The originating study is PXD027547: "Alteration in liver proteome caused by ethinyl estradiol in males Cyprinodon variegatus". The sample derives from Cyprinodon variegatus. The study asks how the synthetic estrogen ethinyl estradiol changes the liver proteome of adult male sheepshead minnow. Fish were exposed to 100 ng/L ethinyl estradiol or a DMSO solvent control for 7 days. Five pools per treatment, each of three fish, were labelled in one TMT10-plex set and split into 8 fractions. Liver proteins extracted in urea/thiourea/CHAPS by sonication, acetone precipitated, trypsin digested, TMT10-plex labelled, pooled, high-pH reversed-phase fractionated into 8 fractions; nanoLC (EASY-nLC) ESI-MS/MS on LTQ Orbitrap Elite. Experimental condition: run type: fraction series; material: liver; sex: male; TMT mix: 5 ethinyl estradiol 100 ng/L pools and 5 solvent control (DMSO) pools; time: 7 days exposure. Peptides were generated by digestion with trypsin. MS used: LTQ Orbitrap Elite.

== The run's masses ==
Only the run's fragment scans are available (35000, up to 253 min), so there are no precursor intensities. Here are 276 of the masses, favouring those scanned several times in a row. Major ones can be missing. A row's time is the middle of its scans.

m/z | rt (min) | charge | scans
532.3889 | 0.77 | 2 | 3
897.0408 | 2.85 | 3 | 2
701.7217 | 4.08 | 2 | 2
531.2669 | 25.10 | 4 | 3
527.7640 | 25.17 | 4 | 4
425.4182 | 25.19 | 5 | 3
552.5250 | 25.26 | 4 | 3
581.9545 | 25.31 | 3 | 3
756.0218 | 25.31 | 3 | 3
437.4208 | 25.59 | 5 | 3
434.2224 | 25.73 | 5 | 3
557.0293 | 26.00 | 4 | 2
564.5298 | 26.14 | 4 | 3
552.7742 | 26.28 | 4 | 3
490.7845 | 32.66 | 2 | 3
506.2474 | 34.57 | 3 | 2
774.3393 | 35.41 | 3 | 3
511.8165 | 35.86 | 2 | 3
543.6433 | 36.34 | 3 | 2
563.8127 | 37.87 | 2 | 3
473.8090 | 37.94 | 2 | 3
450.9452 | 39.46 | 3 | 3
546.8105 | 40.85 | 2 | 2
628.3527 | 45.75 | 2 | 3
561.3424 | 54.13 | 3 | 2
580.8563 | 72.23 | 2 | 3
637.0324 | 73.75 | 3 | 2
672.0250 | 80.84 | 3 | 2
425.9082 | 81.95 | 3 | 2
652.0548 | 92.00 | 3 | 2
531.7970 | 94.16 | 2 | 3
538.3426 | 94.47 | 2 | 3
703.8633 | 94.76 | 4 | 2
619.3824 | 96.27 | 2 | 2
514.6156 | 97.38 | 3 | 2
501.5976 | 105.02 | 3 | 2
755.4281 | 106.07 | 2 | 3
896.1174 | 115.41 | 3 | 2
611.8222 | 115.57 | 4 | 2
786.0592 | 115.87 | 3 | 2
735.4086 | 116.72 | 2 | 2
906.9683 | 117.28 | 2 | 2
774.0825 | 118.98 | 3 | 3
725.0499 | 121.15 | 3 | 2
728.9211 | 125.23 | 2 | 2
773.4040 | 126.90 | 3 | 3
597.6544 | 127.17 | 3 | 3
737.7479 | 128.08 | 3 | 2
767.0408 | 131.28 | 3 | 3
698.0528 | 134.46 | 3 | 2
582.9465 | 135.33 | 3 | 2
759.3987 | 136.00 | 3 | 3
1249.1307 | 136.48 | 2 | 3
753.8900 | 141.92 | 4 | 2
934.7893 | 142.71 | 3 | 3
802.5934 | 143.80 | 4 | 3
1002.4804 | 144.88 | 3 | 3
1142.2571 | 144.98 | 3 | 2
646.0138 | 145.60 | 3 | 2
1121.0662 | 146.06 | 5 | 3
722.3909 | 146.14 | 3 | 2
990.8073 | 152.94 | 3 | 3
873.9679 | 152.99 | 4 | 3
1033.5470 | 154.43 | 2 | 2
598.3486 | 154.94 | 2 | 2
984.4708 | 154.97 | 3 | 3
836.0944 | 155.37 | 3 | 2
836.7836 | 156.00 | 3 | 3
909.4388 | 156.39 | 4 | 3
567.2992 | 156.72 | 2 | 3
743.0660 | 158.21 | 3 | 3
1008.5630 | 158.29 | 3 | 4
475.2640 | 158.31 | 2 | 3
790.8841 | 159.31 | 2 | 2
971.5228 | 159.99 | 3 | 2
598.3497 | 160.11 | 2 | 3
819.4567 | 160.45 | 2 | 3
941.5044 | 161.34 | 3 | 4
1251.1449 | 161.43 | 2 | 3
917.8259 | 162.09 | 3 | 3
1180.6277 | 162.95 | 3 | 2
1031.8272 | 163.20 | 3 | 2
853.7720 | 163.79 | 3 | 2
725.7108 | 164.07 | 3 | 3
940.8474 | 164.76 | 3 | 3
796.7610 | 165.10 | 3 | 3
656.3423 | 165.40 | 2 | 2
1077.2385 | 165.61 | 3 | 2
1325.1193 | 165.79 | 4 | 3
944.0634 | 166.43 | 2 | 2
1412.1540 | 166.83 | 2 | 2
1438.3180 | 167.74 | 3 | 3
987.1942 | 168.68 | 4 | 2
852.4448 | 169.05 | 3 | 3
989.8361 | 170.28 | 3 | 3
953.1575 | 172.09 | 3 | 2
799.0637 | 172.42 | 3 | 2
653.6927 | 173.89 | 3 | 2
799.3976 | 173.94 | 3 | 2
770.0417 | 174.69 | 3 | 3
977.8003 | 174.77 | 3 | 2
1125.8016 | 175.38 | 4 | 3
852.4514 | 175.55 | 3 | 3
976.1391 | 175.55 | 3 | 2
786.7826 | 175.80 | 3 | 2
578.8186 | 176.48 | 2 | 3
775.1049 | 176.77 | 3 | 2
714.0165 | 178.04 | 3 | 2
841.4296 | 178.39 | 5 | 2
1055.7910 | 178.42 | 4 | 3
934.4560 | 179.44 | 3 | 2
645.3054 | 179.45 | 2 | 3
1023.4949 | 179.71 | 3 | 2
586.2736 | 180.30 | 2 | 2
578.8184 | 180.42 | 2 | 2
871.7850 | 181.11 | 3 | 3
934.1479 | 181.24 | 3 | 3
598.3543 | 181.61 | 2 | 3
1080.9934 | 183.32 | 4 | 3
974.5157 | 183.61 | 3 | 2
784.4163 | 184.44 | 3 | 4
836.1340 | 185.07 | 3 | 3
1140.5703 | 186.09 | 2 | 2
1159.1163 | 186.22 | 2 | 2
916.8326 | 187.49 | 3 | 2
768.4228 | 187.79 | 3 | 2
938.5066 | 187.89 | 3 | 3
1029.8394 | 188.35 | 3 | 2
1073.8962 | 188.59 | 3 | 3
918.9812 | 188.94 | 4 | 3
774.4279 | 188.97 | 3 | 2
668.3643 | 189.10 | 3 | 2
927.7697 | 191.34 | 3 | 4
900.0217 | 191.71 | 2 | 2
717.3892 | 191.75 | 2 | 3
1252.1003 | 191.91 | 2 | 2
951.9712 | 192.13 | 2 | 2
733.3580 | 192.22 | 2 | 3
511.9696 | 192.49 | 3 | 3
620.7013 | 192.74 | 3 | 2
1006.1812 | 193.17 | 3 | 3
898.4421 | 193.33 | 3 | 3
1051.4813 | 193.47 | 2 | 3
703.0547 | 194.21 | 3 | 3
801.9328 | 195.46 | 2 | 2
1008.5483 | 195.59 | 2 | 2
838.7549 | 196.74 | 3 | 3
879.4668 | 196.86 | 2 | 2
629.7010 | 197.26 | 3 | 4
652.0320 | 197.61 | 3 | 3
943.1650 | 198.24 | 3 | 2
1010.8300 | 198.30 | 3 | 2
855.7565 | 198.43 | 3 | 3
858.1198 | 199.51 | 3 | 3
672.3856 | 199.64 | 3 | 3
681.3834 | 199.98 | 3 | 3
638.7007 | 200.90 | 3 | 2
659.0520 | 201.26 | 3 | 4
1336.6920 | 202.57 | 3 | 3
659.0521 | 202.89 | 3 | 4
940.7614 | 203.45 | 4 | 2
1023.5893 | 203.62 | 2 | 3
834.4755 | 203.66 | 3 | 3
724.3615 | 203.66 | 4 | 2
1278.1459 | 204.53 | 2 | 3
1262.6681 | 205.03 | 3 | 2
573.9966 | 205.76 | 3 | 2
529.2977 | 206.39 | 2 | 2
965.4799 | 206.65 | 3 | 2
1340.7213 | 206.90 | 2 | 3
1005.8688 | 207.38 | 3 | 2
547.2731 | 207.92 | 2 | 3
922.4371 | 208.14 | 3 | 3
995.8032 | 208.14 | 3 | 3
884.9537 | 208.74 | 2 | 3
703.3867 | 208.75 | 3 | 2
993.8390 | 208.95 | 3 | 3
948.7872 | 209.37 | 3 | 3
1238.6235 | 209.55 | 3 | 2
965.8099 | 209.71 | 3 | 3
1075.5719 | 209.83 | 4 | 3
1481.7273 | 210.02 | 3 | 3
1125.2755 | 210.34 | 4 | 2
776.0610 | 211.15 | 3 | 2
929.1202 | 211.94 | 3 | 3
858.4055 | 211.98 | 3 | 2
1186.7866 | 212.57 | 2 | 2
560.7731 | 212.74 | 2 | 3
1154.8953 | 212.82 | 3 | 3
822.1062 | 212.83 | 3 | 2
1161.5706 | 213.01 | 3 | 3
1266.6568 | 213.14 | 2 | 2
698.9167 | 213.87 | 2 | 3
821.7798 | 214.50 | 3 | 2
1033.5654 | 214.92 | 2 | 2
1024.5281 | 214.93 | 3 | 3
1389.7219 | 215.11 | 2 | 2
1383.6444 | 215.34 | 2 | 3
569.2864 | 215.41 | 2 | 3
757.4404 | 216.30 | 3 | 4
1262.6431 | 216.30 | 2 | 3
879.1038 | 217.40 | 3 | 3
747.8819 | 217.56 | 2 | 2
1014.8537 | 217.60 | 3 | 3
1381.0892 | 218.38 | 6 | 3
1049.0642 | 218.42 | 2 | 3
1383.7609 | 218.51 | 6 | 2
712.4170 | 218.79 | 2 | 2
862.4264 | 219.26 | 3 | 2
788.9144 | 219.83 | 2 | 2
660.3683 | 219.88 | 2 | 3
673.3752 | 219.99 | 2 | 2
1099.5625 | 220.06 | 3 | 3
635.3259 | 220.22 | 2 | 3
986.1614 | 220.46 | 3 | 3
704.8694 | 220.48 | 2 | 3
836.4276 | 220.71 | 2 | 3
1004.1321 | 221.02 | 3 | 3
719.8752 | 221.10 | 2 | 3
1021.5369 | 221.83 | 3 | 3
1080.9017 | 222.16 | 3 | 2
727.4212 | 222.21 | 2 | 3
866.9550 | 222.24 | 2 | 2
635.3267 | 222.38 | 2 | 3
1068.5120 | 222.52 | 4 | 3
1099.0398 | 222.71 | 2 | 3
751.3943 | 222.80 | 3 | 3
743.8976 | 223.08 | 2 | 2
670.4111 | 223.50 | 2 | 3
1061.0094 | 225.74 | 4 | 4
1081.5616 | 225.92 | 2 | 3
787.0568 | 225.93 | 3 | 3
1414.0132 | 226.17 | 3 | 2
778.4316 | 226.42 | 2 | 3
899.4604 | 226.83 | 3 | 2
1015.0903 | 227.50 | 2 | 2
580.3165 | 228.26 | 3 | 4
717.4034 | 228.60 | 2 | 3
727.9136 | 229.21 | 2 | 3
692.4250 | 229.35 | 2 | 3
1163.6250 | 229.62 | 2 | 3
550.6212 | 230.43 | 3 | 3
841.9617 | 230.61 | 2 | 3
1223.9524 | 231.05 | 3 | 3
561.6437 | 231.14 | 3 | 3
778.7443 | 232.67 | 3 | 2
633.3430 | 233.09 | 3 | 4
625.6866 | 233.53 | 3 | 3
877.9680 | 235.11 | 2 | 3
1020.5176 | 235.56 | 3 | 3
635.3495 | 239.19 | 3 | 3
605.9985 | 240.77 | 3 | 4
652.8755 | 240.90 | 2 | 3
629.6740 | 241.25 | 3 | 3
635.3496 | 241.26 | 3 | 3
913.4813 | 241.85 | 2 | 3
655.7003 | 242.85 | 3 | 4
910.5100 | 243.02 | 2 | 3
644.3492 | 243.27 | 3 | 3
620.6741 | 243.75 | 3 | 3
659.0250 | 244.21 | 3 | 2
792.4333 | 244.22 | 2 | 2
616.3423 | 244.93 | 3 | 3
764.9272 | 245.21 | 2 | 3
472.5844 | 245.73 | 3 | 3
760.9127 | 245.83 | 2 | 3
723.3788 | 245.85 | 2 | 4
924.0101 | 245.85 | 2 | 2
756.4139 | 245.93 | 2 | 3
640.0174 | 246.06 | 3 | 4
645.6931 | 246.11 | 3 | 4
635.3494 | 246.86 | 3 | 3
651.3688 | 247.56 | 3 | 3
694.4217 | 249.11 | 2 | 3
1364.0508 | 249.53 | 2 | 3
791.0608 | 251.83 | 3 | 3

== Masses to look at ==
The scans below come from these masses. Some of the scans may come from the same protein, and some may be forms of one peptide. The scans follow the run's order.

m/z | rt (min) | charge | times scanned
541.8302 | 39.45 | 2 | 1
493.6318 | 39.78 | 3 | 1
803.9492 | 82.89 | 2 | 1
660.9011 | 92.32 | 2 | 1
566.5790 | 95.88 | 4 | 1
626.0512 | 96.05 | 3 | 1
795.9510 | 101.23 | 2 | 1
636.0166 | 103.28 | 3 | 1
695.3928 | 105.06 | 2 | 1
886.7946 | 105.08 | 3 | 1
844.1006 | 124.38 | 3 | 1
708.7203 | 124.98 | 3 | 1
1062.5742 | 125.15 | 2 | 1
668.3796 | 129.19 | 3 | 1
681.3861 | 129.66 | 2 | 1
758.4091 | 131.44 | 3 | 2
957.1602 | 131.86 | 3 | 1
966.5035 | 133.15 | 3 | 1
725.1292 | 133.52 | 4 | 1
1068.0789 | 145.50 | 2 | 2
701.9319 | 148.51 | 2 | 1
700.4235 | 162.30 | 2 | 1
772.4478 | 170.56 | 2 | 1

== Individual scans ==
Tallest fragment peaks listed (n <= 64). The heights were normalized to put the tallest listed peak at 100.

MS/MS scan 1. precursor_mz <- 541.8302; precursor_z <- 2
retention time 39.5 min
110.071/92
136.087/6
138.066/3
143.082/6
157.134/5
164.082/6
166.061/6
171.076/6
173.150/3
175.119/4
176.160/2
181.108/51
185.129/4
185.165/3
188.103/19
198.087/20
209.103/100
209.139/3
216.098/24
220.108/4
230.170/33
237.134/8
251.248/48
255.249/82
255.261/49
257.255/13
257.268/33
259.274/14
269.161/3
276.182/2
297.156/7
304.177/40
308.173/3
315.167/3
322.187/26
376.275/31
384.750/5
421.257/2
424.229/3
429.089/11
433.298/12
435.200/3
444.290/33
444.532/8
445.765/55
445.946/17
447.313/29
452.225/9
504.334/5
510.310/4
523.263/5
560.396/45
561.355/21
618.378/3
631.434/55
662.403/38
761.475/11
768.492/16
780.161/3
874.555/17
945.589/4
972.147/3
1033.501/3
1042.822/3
Rank 1: HALVTGAGK(+229.16)
Est. probability: 99%
Peak labels: 209.103 (b2), 110.071 (H immonium), 181.108 (a2), 304.177 (b3-H2O), 662.403 (y5), 230.170 (tag ion), 376.275 (y1), 322.187 (b3), 561.355 (y4), 874.555 (y7), 433.298 (y2), 761.475 (y6), 504.334 (y3), 945.589 (y8), 421.257 (b4)

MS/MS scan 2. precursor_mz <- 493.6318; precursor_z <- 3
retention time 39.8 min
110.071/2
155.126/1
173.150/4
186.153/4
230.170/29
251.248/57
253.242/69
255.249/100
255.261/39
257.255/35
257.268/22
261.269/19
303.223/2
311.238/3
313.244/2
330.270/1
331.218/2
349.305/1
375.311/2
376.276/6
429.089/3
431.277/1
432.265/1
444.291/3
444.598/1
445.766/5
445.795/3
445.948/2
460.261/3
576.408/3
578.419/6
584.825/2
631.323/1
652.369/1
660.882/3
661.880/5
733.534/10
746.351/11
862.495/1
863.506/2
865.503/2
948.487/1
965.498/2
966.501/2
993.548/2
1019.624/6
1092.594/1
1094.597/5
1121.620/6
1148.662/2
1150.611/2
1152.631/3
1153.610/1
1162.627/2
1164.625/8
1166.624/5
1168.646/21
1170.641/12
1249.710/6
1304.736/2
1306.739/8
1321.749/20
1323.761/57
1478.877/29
Rank 1: (+229.16)-TEGNDK(+229.16)K(+229.16)
Est. probability: 90%
Peak labels: 1478.877 (precursor), 230.170 (tag ion), 746.351 (b5), 733.534 (y2), 376.276 (y1), 1019.624 (y5), 460.261 (b2), 1148.662 (y6), 331.218 (b1), 303.223 (a1), 432.265 (a2), 631.323 (b4)

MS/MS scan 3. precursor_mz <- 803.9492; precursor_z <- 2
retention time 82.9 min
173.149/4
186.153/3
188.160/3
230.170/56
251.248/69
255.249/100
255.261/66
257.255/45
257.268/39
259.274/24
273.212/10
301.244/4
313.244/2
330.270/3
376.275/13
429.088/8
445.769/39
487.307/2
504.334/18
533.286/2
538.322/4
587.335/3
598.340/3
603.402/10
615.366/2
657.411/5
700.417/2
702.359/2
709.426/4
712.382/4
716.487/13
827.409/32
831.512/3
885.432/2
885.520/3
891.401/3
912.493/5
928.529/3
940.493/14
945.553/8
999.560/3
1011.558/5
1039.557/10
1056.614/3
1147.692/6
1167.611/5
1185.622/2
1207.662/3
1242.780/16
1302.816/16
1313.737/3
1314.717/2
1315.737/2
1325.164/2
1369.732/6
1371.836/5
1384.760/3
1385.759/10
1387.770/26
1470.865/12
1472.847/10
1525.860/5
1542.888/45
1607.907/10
Rank 1: (+42.01)-M(+15.99)DK(+229.16)NDLVQK(+229.16)
Est. probability: 90%
Peak labels: 230.170 (tag ion), 827.409 (b5-CH4SO), 504.334 (y2), 1302.816 (y7), 940.493 (b6-CH4SO), 716.487 (y4), 376.275 (y1), 603.402 (y3), 1039.557 (b7-CH4SO), 945.553 (y6), 709.426 (y8(2+)), 712.382 (b4-CH4SO), 891.401 (b5), 598.340 (b3-CH4SO), 928.529 (y6-NH3), 831.512 (y5), 487.307 (y2-NH3), 700.417 (y8-H2O(2+))

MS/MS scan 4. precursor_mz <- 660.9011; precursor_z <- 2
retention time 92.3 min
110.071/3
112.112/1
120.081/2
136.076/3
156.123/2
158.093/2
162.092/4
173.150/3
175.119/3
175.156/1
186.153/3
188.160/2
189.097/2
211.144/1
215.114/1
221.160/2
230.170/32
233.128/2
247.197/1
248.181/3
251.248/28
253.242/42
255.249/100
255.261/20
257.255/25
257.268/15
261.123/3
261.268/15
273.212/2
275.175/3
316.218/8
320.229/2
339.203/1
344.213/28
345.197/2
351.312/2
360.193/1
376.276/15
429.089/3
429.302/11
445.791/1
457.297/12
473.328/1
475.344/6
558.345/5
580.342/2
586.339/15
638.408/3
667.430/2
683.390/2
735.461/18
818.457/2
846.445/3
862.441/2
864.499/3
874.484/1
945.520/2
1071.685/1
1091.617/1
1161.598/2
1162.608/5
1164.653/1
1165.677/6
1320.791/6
Rank 1: (+229.16)-NIEPYVK(+229.16)
Est. probability: 90%
Peak labels: 230.170 (tag ion), 344.213 (b1), 735.461 (y4), 376.276 (y1), 586.339 (b3), 457.297 (b2), 429.302 (a2), 316.218 (a1), 1320.791 (precursor), 475.344 (y2), 558.345 (a3), 136.076 (Y immonium), 638.408 (y3), 864.499 (y5), 683.390 (b4), 945.520 (b6), 360.193 (internal PYV)

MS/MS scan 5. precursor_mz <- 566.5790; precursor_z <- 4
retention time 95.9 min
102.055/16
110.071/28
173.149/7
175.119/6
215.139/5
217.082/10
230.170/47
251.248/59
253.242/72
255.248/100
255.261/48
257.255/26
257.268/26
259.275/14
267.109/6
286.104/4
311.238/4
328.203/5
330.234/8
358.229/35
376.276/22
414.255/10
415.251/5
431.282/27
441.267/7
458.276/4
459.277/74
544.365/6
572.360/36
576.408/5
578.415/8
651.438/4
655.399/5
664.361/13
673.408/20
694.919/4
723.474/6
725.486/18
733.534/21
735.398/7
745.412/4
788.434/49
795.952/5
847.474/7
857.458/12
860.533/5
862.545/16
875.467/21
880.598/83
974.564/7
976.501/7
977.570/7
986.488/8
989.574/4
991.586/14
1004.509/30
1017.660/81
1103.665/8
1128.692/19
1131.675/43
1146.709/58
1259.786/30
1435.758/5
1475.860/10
Rank 1: (+229.16)-QTLTDSELEHFK(+229.16)K(+229.16)
Est. probability: 99%
Peak labels: 880.598 (y3), 1017.660 (y4), 459.277 (b2), 1146.709 (y5), 788.434 (b5), 230.170 (tag ion), 572.360 (b3), 358.229 (b1), 1259.786 (y6), 1004.509 (b7), 110.071 (H immonium), 431.282 (a2), 376.276 (y1), 733.534 (y2), 875.467 (b6), 673.408 (b4), 1128.692 (y5-H2O), 102.055 (E immonium), 857.458 (b6-H2O), 217.082 (internal TD), 1475.860 (y8), 330.234 (a1), 441.267 (b2-H2O), 847.474 (a6), 544.365 (a3), 267.109 (internal EH), 655.399 (b4-H2O), 795.952 (y9(2+)), 215.139 (internal TL), 694.919 (y7(2+))

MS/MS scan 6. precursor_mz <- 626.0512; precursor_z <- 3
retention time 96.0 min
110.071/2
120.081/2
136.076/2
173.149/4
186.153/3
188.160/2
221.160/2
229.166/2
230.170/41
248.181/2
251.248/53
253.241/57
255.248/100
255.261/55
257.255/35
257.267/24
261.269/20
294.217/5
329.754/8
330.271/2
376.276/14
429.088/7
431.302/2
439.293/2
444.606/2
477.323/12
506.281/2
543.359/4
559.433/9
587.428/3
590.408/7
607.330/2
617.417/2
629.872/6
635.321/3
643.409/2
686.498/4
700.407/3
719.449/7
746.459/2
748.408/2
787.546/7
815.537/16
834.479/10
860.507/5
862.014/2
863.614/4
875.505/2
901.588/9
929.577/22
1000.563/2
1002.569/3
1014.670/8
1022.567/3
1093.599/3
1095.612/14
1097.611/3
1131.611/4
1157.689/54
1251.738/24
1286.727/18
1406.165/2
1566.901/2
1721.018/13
Rank 1: (+229.16)-K(+229.16)VENLDELTK(+229.16)
Est. probability: 99%
Peak labels: 1157.689 (b6), 230.170 (tag ion), 929.577 (b4), 1286.727 (b7), 815.537 (b3), 376.276 (y1), 477.323 (y2), 834.479 (y5), 559.433 (a1), 901.588 (a4), 787.546 (a3), 590.408 (y3), 719.449 (y4), 294.217 (b1(2+)), 686.498 (b2), 587.428 (b1), 700.407 (b8(2+))

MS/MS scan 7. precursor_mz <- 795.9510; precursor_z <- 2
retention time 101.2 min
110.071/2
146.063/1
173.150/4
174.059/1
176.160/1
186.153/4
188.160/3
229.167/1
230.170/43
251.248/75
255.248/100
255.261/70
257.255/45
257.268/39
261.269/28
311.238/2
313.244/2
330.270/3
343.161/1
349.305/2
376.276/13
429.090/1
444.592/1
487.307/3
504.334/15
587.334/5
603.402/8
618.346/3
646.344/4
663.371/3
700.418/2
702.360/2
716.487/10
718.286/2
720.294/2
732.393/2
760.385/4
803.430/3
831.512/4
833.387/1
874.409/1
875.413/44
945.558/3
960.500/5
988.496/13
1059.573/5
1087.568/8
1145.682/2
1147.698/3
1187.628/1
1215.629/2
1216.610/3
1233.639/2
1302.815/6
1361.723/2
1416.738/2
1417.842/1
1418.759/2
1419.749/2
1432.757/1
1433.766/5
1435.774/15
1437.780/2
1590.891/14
Against scan 3, the neutral mass is about 16.00 Da lighter. Recurring here: scan 3's y1, y2, y3, y4, y5, y6 and y7. Moved by the same mass: scan 3's b5 to 875.413.
Rank 1: (+42.01)-MDK(+229.16)NDLVQK(+229.16)
Est. probability: 99%
Peak labels: 875.413 (b5), 230.170 (tag ion), 504.334 (y2), 1590.891 (precursor), 988.496 (b6), 376.276 (y1), 716.487 (y4), 603.402 (y3), 1087.568 (b7), 1302.815 (y7), 587.334 (internal DK(+229.16)N), 960.500 (a6), 1059.573 (a7), 760.385 (b4), 646.344 (b3), 831.512 (y5), 945.558 (y6), 487.307 (y2-NH3), 618.346 (a3), 700.418 (y8-H2O(2+)), 702.360 (internal DK(+229.16)ND), 1215.629 (b8), 732.393 (a4), 343.161 (internal NDL), 1417.842 (y8), 146.063 (a1), 1187.628 (a8), 174.059 (b1)

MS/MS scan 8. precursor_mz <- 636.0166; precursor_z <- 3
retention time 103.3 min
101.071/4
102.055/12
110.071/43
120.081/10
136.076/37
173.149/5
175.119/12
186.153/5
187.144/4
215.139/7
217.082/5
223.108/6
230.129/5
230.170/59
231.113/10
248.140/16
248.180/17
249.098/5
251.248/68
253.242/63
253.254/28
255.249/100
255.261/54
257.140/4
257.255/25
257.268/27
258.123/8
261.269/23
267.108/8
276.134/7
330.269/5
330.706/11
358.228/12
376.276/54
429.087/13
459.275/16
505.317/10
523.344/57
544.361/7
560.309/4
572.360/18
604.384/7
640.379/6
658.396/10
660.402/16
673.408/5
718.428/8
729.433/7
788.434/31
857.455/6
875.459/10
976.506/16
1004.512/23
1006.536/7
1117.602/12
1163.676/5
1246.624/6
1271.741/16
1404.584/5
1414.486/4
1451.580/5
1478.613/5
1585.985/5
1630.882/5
Compared with scan 5, this peptide measures about 357.26 Da lighter. The peaks in common include scan 5's b1, b2, b3, b4, b5, b6, b7 and y1. Moved by the same mass: that scan's y3 to 523.344 (y2 here), y4 to 660.402 (y3 here).
Rank 1: (+229.16)-QTLTDSELEHFK(+229.16)
Est. probability: 99%
Peak labels: 230.170 (tag ion), 523.344 (y2), 376.276 (y1), 110.071 (H immonium), 788.434 (b5), 1004.512 (b7), 572.360 (b3), 660.402 (y3), 459.275 (b2), 102.055 (E immonium), 358.228 (b1), 1117.602 (b8), 330.706 (y3(2+)), 875.459 (b6), 120.081 (F immonium), 544.361 (a3), 1246.624 (b9), 857.455 (b6-H2O), 673.408 (b4), 101.071 (Q immonium)

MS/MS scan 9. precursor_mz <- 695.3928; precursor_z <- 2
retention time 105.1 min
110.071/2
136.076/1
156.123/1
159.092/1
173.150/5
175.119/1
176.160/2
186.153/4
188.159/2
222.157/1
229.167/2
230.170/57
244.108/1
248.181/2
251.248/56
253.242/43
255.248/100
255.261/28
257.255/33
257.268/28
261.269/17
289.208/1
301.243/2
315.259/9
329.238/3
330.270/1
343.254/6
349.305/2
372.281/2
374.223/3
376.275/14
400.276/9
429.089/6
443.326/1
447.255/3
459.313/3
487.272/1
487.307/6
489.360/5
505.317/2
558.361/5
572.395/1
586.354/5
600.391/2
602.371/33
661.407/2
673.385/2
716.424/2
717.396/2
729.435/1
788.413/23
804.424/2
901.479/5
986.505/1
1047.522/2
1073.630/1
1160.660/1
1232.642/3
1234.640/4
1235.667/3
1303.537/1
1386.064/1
Rank 1: (+229.16)-LGWSDPEK(+229.16)
Est. probability: 99%
Peak labels: 230.170 (tag ion), 602.371 (y3), 788.413 (b5), 376.275 (y1), 315.259 (a1), 400.276 (b2), 487.307 (y2-H2O), 343.254 (b1), 586.354 (b3), 558.361 (a3), 804.424 (y5), 673.385 (b4), 1047.522 (y7), 717.396 (y4), 505.317 (y2), 372.281 (a2), 159.092 (W immonium)
Another precursor seems to contribute: (+229.16)-SGLIEGDLK(+229.16), 2+, precursor 695.42. Ions: 374.223 (b2), 489.360 (y2), 600.391 (b4), 661.407 (y4), 729.435 (b5), 901.479 (b7)

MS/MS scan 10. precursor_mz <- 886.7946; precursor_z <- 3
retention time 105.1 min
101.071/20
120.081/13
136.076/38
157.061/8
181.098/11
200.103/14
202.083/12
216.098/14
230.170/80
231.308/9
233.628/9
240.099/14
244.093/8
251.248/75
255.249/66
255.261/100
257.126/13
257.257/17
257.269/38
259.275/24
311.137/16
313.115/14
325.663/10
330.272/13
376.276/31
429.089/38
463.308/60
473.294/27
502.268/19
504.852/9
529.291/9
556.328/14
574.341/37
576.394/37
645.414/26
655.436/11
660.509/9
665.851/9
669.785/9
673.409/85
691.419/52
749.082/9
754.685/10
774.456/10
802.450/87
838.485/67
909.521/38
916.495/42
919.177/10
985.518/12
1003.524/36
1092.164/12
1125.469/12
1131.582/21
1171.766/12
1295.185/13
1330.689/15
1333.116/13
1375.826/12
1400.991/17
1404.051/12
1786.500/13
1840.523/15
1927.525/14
Rank 1: K(+229.16)DTVENSQQAYQQAFDISK(+229.16)
Est. probability: 99%
Peak labels: 802.450 (b5), 673.409 (b4), 230.170 (tag ion), 838.485 (y5), 463.308 (y2), 691.419 (y4), 916.495 (b6), 136.076 (Y immonium), 909.521 (y6), 576.394 (y3), 574.341 (b3), 1003.524 (b7), 376.276 (y1), 473.294 (b2), 645.414 (a4), 1131.582 (b8), 101.071 (Q immonium), 502.268 (b7(2+)), 1330.689 (b10), 200.103 (internal QA), 216.098 (internal SQ), 556.328 (b3-H2O), 330.272 (a1), 257.126 (internal QQ), 120.081 (F immonium), 985.518 (b7-H2O), 202.083 (internal NS), 774.456 (a5), 665.851 (b10(2+)), 244.093 (internal EN)

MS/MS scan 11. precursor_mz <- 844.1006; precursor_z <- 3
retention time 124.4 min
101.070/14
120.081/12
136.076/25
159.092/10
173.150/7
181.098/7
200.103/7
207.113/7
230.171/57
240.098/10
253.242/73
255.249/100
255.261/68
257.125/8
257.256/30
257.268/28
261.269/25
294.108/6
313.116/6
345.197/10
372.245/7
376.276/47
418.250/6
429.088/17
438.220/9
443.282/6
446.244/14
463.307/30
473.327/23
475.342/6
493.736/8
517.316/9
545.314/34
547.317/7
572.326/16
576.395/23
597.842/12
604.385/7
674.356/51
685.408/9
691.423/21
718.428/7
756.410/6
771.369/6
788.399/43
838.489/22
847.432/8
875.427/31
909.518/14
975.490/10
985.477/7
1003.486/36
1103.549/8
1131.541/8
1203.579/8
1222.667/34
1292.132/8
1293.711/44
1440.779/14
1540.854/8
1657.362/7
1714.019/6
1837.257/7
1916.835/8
Relative to scan 10, this peptide measures about 128.08 Da lighter. The peaks in common include that scan's y1, y2, y3, y4, y5 and y6. Shifted by that mass: that scan's b4 to 545.314 (b3 here), b5 to 674.356 (b4 here), b6 to 788.399 (b5 here), b7 to 875.427 (b6 here), b8 to 1003.486 (b7 here).
Rank 1: (+229.16)-DTVENSQQAYQQAFDISK(+229.16)
Est. probability: 99%
Peak labels: 230.171 (tag ion), 674.356 (b4), 376.276 (y1), 788.399 (b5), 1003.486 (b7), 545.314 (b3), 875.427 (b6), 463.307 (y2), 136.076 (Y immonium), 576.395 (y3), 838.489 (y5), 691.423 (y4), 909.518 (y6), 101.070 (Q immonium), 446.244 (b2), 120.081 (F immonium), 345.197 (b1), 975.490 (a7), 517.316 (a3), 847.432 (a6), 1103.549 (a8), 1131.541 (b8), 985.477 (b7-H2O), 771.369 (b5-NH3), 418.250 (a2)

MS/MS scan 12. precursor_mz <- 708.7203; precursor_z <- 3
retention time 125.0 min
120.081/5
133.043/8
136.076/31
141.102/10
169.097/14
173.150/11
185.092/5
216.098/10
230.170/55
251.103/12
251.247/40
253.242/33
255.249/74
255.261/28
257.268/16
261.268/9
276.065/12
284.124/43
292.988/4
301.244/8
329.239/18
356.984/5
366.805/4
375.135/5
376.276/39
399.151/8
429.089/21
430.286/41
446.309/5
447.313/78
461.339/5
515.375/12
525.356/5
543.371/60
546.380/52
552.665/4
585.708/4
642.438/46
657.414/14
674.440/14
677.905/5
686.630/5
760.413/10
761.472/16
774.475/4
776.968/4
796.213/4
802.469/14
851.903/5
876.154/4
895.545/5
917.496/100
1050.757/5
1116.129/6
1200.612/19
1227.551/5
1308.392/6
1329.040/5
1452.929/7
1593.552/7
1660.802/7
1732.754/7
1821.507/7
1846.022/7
Rank 1: (+229.16)-VTIVC(+57.02)DPADYSQVAK(+229.16)
Est. probability: 99%
Peak labels: 917.496 (b6), 447.313 (y2), 543.371 (b3), 230.170 (tag ion), 546.380 (y3), 642.438 (b4), 284.124 (internal DPA), 430.286 (b2), 376.276 (y1), 136.076 (Y immonium), 1200.612 (b9), 329.239 (b1), 761.472 (y5), 802.469 (b5), 674.440 (y4), 657.414 (y4-NH3), 169.097 (internal PA), 251.103 (internal YS), 276.065 (internal C(+57.02)D), 515.375 (a3), 216.098 (internal SQ), 141.102 (internal PA-CO), 399.151 (internal DPAD), 133.043 (C(cam) immonium), 301.244 (a1), 1660.802 (b13-NH3), 525.356 (b3-H2O), 375.135 (internal VC(+57.02)D), 774.475 (a5)

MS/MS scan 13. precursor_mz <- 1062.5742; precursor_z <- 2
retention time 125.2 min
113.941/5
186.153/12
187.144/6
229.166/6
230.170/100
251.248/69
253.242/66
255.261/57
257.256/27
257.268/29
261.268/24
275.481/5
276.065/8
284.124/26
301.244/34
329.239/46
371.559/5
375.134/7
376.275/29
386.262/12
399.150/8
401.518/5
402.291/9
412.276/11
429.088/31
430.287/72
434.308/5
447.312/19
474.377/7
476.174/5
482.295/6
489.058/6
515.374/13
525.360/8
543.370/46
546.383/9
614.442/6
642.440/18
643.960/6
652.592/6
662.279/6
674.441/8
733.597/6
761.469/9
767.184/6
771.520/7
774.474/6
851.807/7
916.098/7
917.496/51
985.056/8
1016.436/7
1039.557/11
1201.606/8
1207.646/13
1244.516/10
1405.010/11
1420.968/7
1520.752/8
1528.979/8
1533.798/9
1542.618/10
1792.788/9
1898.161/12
The same neutral mass as scan 12, in a different charge state and at about the same time. Recurring here: that scan's b3, b4, b6, y1, y2, y3, y4 and y5.
Rank 1: (+229.16)-VTIVC(+57.02)DPADYSQVAK(+229.16)
Est. probability: 99%
Peak labels: 230.170 (tag ion), 430.287 (b2), 917.496 (b6), 543.370 (b3), 329.239 (b1), 301.244 (a1), 376.275 (y1), 284.124 (internal DPA), 447.312 (y2), 642.440 (b4), 515.374 (a3), 1207.646 (y9), 412.276 (b2-H2O), 1039.557 (y7), 402.291 (a2), 761.469 (y5), 546.383 (y3), 674.441 (y4), 525.360 (b3-H2O), 399.150 (internal DPAD), 375.134 (internal VC(+57.02)D), 662.279 (internal PADYSQ), 614.442 (a4)

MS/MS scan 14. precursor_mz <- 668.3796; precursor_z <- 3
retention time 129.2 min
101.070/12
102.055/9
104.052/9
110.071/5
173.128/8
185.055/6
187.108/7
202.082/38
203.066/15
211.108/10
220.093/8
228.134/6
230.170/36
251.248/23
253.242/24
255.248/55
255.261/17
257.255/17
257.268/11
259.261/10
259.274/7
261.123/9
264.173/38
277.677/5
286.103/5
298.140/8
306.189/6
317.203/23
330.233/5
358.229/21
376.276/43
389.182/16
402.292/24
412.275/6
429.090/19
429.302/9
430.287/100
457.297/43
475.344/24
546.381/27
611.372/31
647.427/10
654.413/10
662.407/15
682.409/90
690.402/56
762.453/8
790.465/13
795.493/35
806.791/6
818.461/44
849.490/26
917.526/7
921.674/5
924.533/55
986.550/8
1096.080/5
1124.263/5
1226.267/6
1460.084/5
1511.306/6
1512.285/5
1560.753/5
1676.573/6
Rank 1: (+229.16)-QVPGAIEMVSDTAVK(+229.16)
Est. probability: 99%
Peak labels: 682.409 (b5), 924.533 (b7), 457.297 (b2), 376.276 (y1), 230.170 (tag ion), 795.493 (b6), 611.372 (b4), 546.381 (y3), 849.490 (y6), 475.344 (y2), 358.229 (b1), 101.070 (Q immonium), 647.427 (y4), 654.413 (a5), 102.055 (E immonium), 104.052 (M immonium), 429.302 (a2), 762.453 (y5), 330.233 (a1)

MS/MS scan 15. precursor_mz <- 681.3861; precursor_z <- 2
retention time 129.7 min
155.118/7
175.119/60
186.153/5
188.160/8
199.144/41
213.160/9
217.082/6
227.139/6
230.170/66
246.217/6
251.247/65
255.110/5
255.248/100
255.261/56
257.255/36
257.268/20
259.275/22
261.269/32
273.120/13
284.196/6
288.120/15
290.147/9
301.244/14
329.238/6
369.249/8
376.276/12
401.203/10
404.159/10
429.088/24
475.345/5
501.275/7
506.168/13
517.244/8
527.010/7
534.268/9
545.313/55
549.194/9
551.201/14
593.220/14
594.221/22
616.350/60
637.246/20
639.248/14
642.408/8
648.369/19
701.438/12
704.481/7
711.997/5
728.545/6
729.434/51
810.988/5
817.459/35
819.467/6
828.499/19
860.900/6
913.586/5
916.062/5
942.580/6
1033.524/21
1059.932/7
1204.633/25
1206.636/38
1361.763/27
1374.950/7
Rank 1: (+229.16)-VTDAIVLMDR
Est. probability: 99%
Peak labels: 230.170 (tag ion), 616.350 (b4), 175.119 (y1), 545.313 (b3), 729.434 (b5), 817.459 (y7), 1361.763 (precursor), 828.499 (b6), 288.120 (internal TDA), 301.244 (a1), 273.120 (y2-NH3), 701.438 (a5), 401.203 (internal TDAI), 404.159 (y3-NH3), 534.268 (y4), 290.147 (y2), 517.244 (y4-NH3), 329.238 (b1), 284.196 (internal AIV)

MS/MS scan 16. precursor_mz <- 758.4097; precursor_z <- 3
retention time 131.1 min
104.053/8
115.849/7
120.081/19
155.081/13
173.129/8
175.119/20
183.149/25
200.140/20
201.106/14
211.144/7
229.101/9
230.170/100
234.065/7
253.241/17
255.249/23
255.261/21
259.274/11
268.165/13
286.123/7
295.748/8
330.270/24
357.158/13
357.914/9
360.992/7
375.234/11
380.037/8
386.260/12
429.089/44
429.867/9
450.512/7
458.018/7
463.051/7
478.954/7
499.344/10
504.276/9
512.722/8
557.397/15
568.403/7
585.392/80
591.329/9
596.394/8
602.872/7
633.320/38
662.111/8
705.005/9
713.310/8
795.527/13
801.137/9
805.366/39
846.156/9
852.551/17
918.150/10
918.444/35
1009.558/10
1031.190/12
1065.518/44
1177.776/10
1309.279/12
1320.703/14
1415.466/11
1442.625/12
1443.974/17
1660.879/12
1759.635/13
Rank 1: NLK(+229.16)PLGPMQFLGDEETVR
Est. probability: 99%
Peak labels: 230.170 (tag ion), 585.392 (b3), 1065.518 (y9), 805.366 (y7), 633.320 (y5), 918.444 (y8), 175.119 (y1), 200.140 (a2), 120.081 (F immonium), 852.551 (b6), 557.397 (a3), 795.527 (b5), 357.158 (internal PMQ), 268.165 (internal PLG), 375.234 (y3), 504.276 (y4), 104.053 (M immonium), 286.123 (internal GPM), 568.403 (internal LK(+229.16)P)

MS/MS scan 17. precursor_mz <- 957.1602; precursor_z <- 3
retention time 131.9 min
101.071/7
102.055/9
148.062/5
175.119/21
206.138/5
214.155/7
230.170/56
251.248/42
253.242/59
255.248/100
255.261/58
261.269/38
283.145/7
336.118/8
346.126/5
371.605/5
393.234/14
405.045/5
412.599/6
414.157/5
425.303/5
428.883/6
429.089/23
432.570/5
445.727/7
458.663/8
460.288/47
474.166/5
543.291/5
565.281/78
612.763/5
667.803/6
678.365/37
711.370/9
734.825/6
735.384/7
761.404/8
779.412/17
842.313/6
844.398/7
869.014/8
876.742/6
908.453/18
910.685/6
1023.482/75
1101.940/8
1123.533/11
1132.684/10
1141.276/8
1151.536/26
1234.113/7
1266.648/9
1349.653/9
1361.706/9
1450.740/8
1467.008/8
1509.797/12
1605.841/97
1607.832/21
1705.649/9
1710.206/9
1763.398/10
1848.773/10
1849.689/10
Rank 1: (+229.16)-YGDLTEDQLPSC(+57.02)ESLK(+229.16)DTIAR
Est. probability: 99%
Peak labels: 1605.841 (y12), 565.281 (b3), 1023.482 (b7), 230.170 (tag ion), 460.288 (y4), 678.365 (b4), 1151.536 (b8), 175.119 (y1), 908.453 (b6), 779.412 (b5), 393.234 (b1), 1132.684 (y8), 102.055 (E immonium), 761.404 (b5-H2O), 101.071 (Q immonium), 346.126 (internal TED), 474.166 (internal PSC(+57.02)E)

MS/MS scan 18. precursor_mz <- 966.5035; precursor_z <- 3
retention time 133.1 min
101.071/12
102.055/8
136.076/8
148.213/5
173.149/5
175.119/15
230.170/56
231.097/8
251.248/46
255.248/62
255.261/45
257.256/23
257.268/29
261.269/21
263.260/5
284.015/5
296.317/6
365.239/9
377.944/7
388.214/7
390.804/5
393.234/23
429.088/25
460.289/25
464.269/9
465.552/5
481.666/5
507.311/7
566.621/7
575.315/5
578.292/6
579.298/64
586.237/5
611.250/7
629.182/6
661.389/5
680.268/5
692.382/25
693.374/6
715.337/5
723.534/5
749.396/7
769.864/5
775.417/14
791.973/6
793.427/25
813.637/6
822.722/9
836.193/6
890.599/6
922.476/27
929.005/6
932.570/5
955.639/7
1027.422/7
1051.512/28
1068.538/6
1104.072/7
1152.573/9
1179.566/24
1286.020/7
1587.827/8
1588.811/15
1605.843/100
Rank 1: (+229.16)-YADLTEEQLPSC(+57.02)ESLK(+229.16)DTIAR
Est. probability: 99%
Peak labels: 1605.843 (y12), 579.298 (b3), 230.170 (tag ion), 1051.512 (b7), 922.476 (b6), 793.427 (b5), 692.382 (b4), 460.289 (y4), 1179.566 (b8), 393.234 (b1), 1588.811 (y12-NH3), 175.119 (y1), 775.417 (b5-H2O), 101.071 (Q immonium), 365.239 (a1), 464.269 (b2), 102.055 (E immonium), 136.076 (Y immonium), 1587.827 (y12-H2O), 231.097 (internal TE), 575.315 (y5), 932.570 (y6)

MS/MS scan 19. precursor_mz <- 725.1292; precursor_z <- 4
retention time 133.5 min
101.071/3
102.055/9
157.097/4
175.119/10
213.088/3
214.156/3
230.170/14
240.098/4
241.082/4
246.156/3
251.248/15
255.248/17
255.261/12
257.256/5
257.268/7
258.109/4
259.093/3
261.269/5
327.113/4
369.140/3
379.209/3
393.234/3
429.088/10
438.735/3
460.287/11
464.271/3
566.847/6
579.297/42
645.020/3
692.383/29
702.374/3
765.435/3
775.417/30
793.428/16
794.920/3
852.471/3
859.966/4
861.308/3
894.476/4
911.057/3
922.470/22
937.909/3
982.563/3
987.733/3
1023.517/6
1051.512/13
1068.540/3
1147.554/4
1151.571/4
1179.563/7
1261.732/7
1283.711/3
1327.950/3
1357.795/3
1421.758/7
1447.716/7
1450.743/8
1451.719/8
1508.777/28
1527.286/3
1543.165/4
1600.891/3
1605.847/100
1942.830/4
Same neutral mass as scan 18, at another charge and at about the same time. Shared peaks include scan 18's b4, b5, b6, b7, b8, y1, y4 and y12.
Rank 1: (+229.16)-YADLTEEQLPSC(+57.02)ESLK(+229.16)DTIAR
Est. probability: 99%
Peak labels: 1605.847 (y12), 579.297 (b3), 775.417 (b5-H2O), 692.383 (b4), 1508.777 (y11), 922.470 (b6), 793.428 (b5), 230.170 (tag ion), 1051.512 (b7), 460.287 (y4), 175.119 (y1), 102.055 (E immonium), 1179.563 (b8), 1261.732 (y9), 1421.758 (y10), 1023.517 (a7), 566.847 (y8(2+)), 241.082 (internal EE-H2O), 258.109 (internal EQ), 894.476 (a6), 240.098 (internal EQ-H2O), 859.966 (y13(2+)), 1151.571 (a8), 101.071 (Q immonium), 259.093 (internal EE), 464.271 (b2), 794.920 (y12-NH3(2+)), 765.435 (a5), 393.234 (b1), 246.156 (y2)

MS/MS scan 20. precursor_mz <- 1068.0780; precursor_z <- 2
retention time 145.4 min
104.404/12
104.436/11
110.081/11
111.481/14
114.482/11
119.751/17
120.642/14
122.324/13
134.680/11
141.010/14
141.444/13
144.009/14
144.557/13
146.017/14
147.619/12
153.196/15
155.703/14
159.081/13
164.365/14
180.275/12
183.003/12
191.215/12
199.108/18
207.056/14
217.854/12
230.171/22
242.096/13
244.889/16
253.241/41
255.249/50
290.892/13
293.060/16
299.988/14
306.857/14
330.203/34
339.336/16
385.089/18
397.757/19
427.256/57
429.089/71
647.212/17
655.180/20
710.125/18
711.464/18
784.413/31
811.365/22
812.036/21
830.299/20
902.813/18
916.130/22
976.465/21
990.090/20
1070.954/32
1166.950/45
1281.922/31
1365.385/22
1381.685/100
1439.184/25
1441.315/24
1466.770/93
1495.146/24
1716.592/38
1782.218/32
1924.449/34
Rank 1: (+229.16)-GFC(+57.02)K(+229.16)EDEGITLPPTL
Est. probability: 35%
Peak labels: 1381.685 (b8), 427.256 (y4), 330.203 (y3), 230.171 (tag ion)

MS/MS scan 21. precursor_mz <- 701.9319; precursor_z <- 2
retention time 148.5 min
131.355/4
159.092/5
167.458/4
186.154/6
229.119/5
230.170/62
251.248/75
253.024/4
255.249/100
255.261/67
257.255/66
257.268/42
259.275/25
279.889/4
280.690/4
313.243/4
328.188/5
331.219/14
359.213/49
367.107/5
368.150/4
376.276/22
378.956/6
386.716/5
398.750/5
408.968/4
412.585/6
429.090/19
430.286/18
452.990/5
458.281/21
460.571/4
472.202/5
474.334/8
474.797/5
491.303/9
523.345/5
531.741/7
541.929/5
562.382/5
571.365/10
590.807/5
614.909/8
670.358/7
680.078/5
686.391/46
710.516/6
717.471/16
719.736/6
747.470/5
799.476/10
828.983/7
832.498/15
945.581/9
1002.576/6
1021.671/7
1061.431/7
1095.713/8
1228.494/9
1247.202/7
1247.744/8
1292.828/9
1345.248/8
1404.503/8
Rank 1: (+229.16)-EVLDLLDK(+229.16)
Est. probability: 95%
Peak labels: 230.170 (tag ion), 359.213 (b1), 686.391 (b4), 376.276 (y1), 458.281 (b2), 430.286 (a2), 717.471 (y4), 832.498 (y5), 331.219 (a1), 571.365 (b3), 799.476 (b5), 491.303 (y2), 945.581 (y6), 328.188 (internal VLD)

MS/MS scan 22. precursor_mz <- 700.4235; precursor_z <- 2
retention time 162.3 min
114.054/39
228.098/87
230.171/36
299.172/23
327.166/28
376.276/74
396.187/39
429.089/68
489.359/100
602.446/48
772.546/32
Rank 1: (+42.01)-ANVSVDGLILK(+229.16)
Est. probability: 99%
Peak labels: 489.359 (y2), 228.098 (b2), 376.276 (y1), 602.446 (y3), 114.054 (b1), 396.187 (b4-H2O), 230.171 (tag ion), 772.546 (y5), 327.166 (b3), 299.172 (a3)

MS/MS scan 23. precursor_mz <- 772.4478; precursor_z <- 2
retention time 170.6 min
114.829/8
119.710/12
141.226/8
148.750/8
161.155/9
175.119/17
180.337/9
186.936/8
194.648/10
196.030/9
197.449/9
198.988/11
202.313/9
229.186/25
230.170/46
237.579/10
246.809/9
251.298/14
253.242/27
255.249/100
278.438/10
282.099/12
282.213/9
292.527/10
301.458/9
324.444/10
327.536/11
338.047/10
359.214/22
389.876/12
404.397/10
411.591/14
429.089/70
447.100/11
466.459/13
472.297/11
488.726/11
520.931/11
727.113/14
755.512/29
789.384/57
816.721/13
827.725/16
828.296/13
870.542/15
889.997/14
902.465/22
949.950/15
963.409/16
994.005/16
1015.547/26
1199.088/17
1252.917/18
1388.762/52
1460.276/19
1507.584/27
Rank 1: (+229.16)-ELSDDLLLALGR
Est. probability: 99%
Peak labels: 789.384 (b5), 230.170 (tag ion), 755.512 (y7), 1015.547 (b7), 359.214 (b1), 902.465 (b6), 175.119 (y1), 870.542 (y8), 472.297 (b2)

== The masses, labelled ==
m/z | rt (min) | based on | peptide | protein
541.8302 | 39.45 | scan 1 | HALVTGAGK(+229.16) | Dicarbonyl/L-xylulose reductase (A0A3Q2CP59)
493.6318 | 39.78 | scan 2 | (+229.16)-TEGNDK(+229.16)K(+229.16) | Tyrosine 3-monooxygenase/tryptophan 5-monooxygenase activation protein beta (A0A3Q2D2A7)
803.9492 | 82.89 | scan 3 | (+42.01)-M(+15.99)DK(+229.16)NDLVQK(+229.16) | Tyrosine 3-monooxygenase/tryptophan 5-monooxygenase activation protein beta (A0A3Q2D2A7)
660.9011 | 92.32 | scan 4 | (+229.16)-NIEPYVK(+229.16) | Apolipoprotein Ba (A0A3Q2DN84)
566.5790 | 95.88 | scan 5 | (+229.16)-QTLTDSELEHFK(+229.16)K(+229.16) | Saxitoxin and tetrodotoxin-binding protein 2-like (A0A3Q2C8W8)
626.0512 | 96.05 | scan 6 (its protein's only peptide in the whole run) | (+229.16)-K(+229.16)VENLDELTK(+229.16) | Protein phosphatase 1 regulatory subunit 7 (A0A3Q2CEA5) (rests on one peptide)
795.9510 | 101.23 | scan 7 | (+42.01)-MDK(+229.16)NDLVQK(+229.16) | Tyrosine 3-monooxygenase/tryptophan 5-monooxygenase activation protein beta (A0A3Q2D2A7)
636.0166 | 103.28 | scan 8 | (+229.16)-QTLTDSELEHFK(+229.16) | Saxitoxin and tetrodotoxin-binding protein 2-like (A0A3Q2C8W8)
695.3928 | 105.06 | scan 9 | (+229.16)-LGWSDPEK(+229.16) | Dicarbonyl/L-xylulose reductase (A0A3Q2CP59)
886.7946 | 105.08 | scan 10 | K(+229.16)DTVENSQQAYQQAFDISK(+229.16) | Tyrosine 3-monooxygenase/tryptophan 5-monooxygenase activation protein beta (A0A3Q2D2A7)
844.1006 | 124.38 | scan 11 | (+229.16)-DTVENSQQAYQQAFDISK(+229.16) | Tyrosine 3-monooxygenase/tryptophan 5-monooxygenase activation protein beta (A0A3Q2D2A7)
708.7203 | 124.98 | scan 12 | (+229.16)-VTIVC(+57.02)DPADYSQVAK(+229.16) | Bifunctional purine biosynthesis protein ATIC (A0A3Q2CR96)
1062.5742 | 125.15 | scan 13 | (+229.16)-VTIVC(+57.02)DPADYSQVAK(+229.16) | Bifunctional purine biosynthesis protein ATIC (A0A3Q2CR96)
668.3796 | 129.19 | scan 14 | (+229.16)-QVPGAIEMVSDTAVK(+229.16) | Apolipoprotein Ba (A0A3Q2DN84)
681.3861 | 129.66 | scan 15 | (+229.16)-VTDAIVLMDR | Uridine 5'-monophosphate synthase (A0A3Q2DVQ9)
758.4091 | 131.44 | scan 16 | NLK(+229.16)PLGPMQFLGDEETVR | Phosphoglycerate mutase (A0A3Q2FZI5)
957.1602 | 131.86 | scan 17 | (+229.16)-YGDLTEDQLPSC(+57.02)ESLK(+229.16)DTIAR | Phosphoglycerate mutase (A0A3Q2FZI5)
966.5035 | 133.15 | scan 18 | (+229.16)-YADLTEEQLPSC(+57.02)ESLK(+229.16)DTIAR | a variant or close relative of Phosphoglycerate mutase (A0A3Q2FZI5)
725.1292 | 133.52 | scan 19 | (+229.16)-YADLTEEQLPSC(+57.02)ESLK(+229.16)DTIAR | a variant or close relative of Phosphoglycerate mutase (A0A3Q2FZI5)
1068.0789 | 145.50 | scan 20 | (+229.16)-GFC(+57.02)K(+229.16)EDEGITLPPTL (only a guess) | Saxitoxin and tetrodotoxin-binding protein 2-like (A0A3Q2C8W8), if the peptide is right
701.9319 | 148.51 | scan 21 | (+229.16)-EVLDLLDK(+229.16) | a variant or close relative of Tyrosine 3-monooxygenase/tryptophan 5-monooxygenase activation protein beta (A0A3Q2D2A7)
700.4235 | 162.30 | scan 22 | (+42.01)-ANVSVDGLILK(+229.16) | Uridine 5'-monophosphate synthase (A0A3Q2DVQ9)
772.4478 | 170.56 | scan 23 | (+229.16)-ELSDDLLLALGR | Apolipoprotein Ba (A0A3Q2DN84)

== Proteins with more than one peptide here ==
- Scans 1 and 9: 2 peptides of Dicarbonyl/L-xylulose reductase (A0A3Q2CP59). These scans cover residues 9-17 and 189-196 of its 244 residues.
- Scans 2, 3, 7, 10, 11 and 21: 5 peptides of Tyrosine 3-monooxygenase/tryptophan 5-monooxygenase activation protein beta (A0A3Q2D2A7) or of its close relatives.
- Scans 4, 14 and 23: 3 peptides of Apolipoprotein Ba (A0A3Q2DN84). These scans cover residues 91-105, 248-259 and 395-401 of its 420 residues.
- Scans 5 and 8: 2 peptides of Saxitoxin and tetrodotoxin-binding protein 2-like (A0A3Q2C8W8). These scans cover residues 168-180 of its 214 residues. Scan 20 may belong here too.
- Scans 15 and 22: 2 peptides of Uridine 5'-monophosphate synthase (A0A3Q2DVQ9). These scans cover residues 2-12 and 144-153 of its 487 residues.
- Scans 16, 17, 18 and 19: 3 peptides of Phosphoglycerate mutase (A0A3Q2FZI5) or of its close relatives.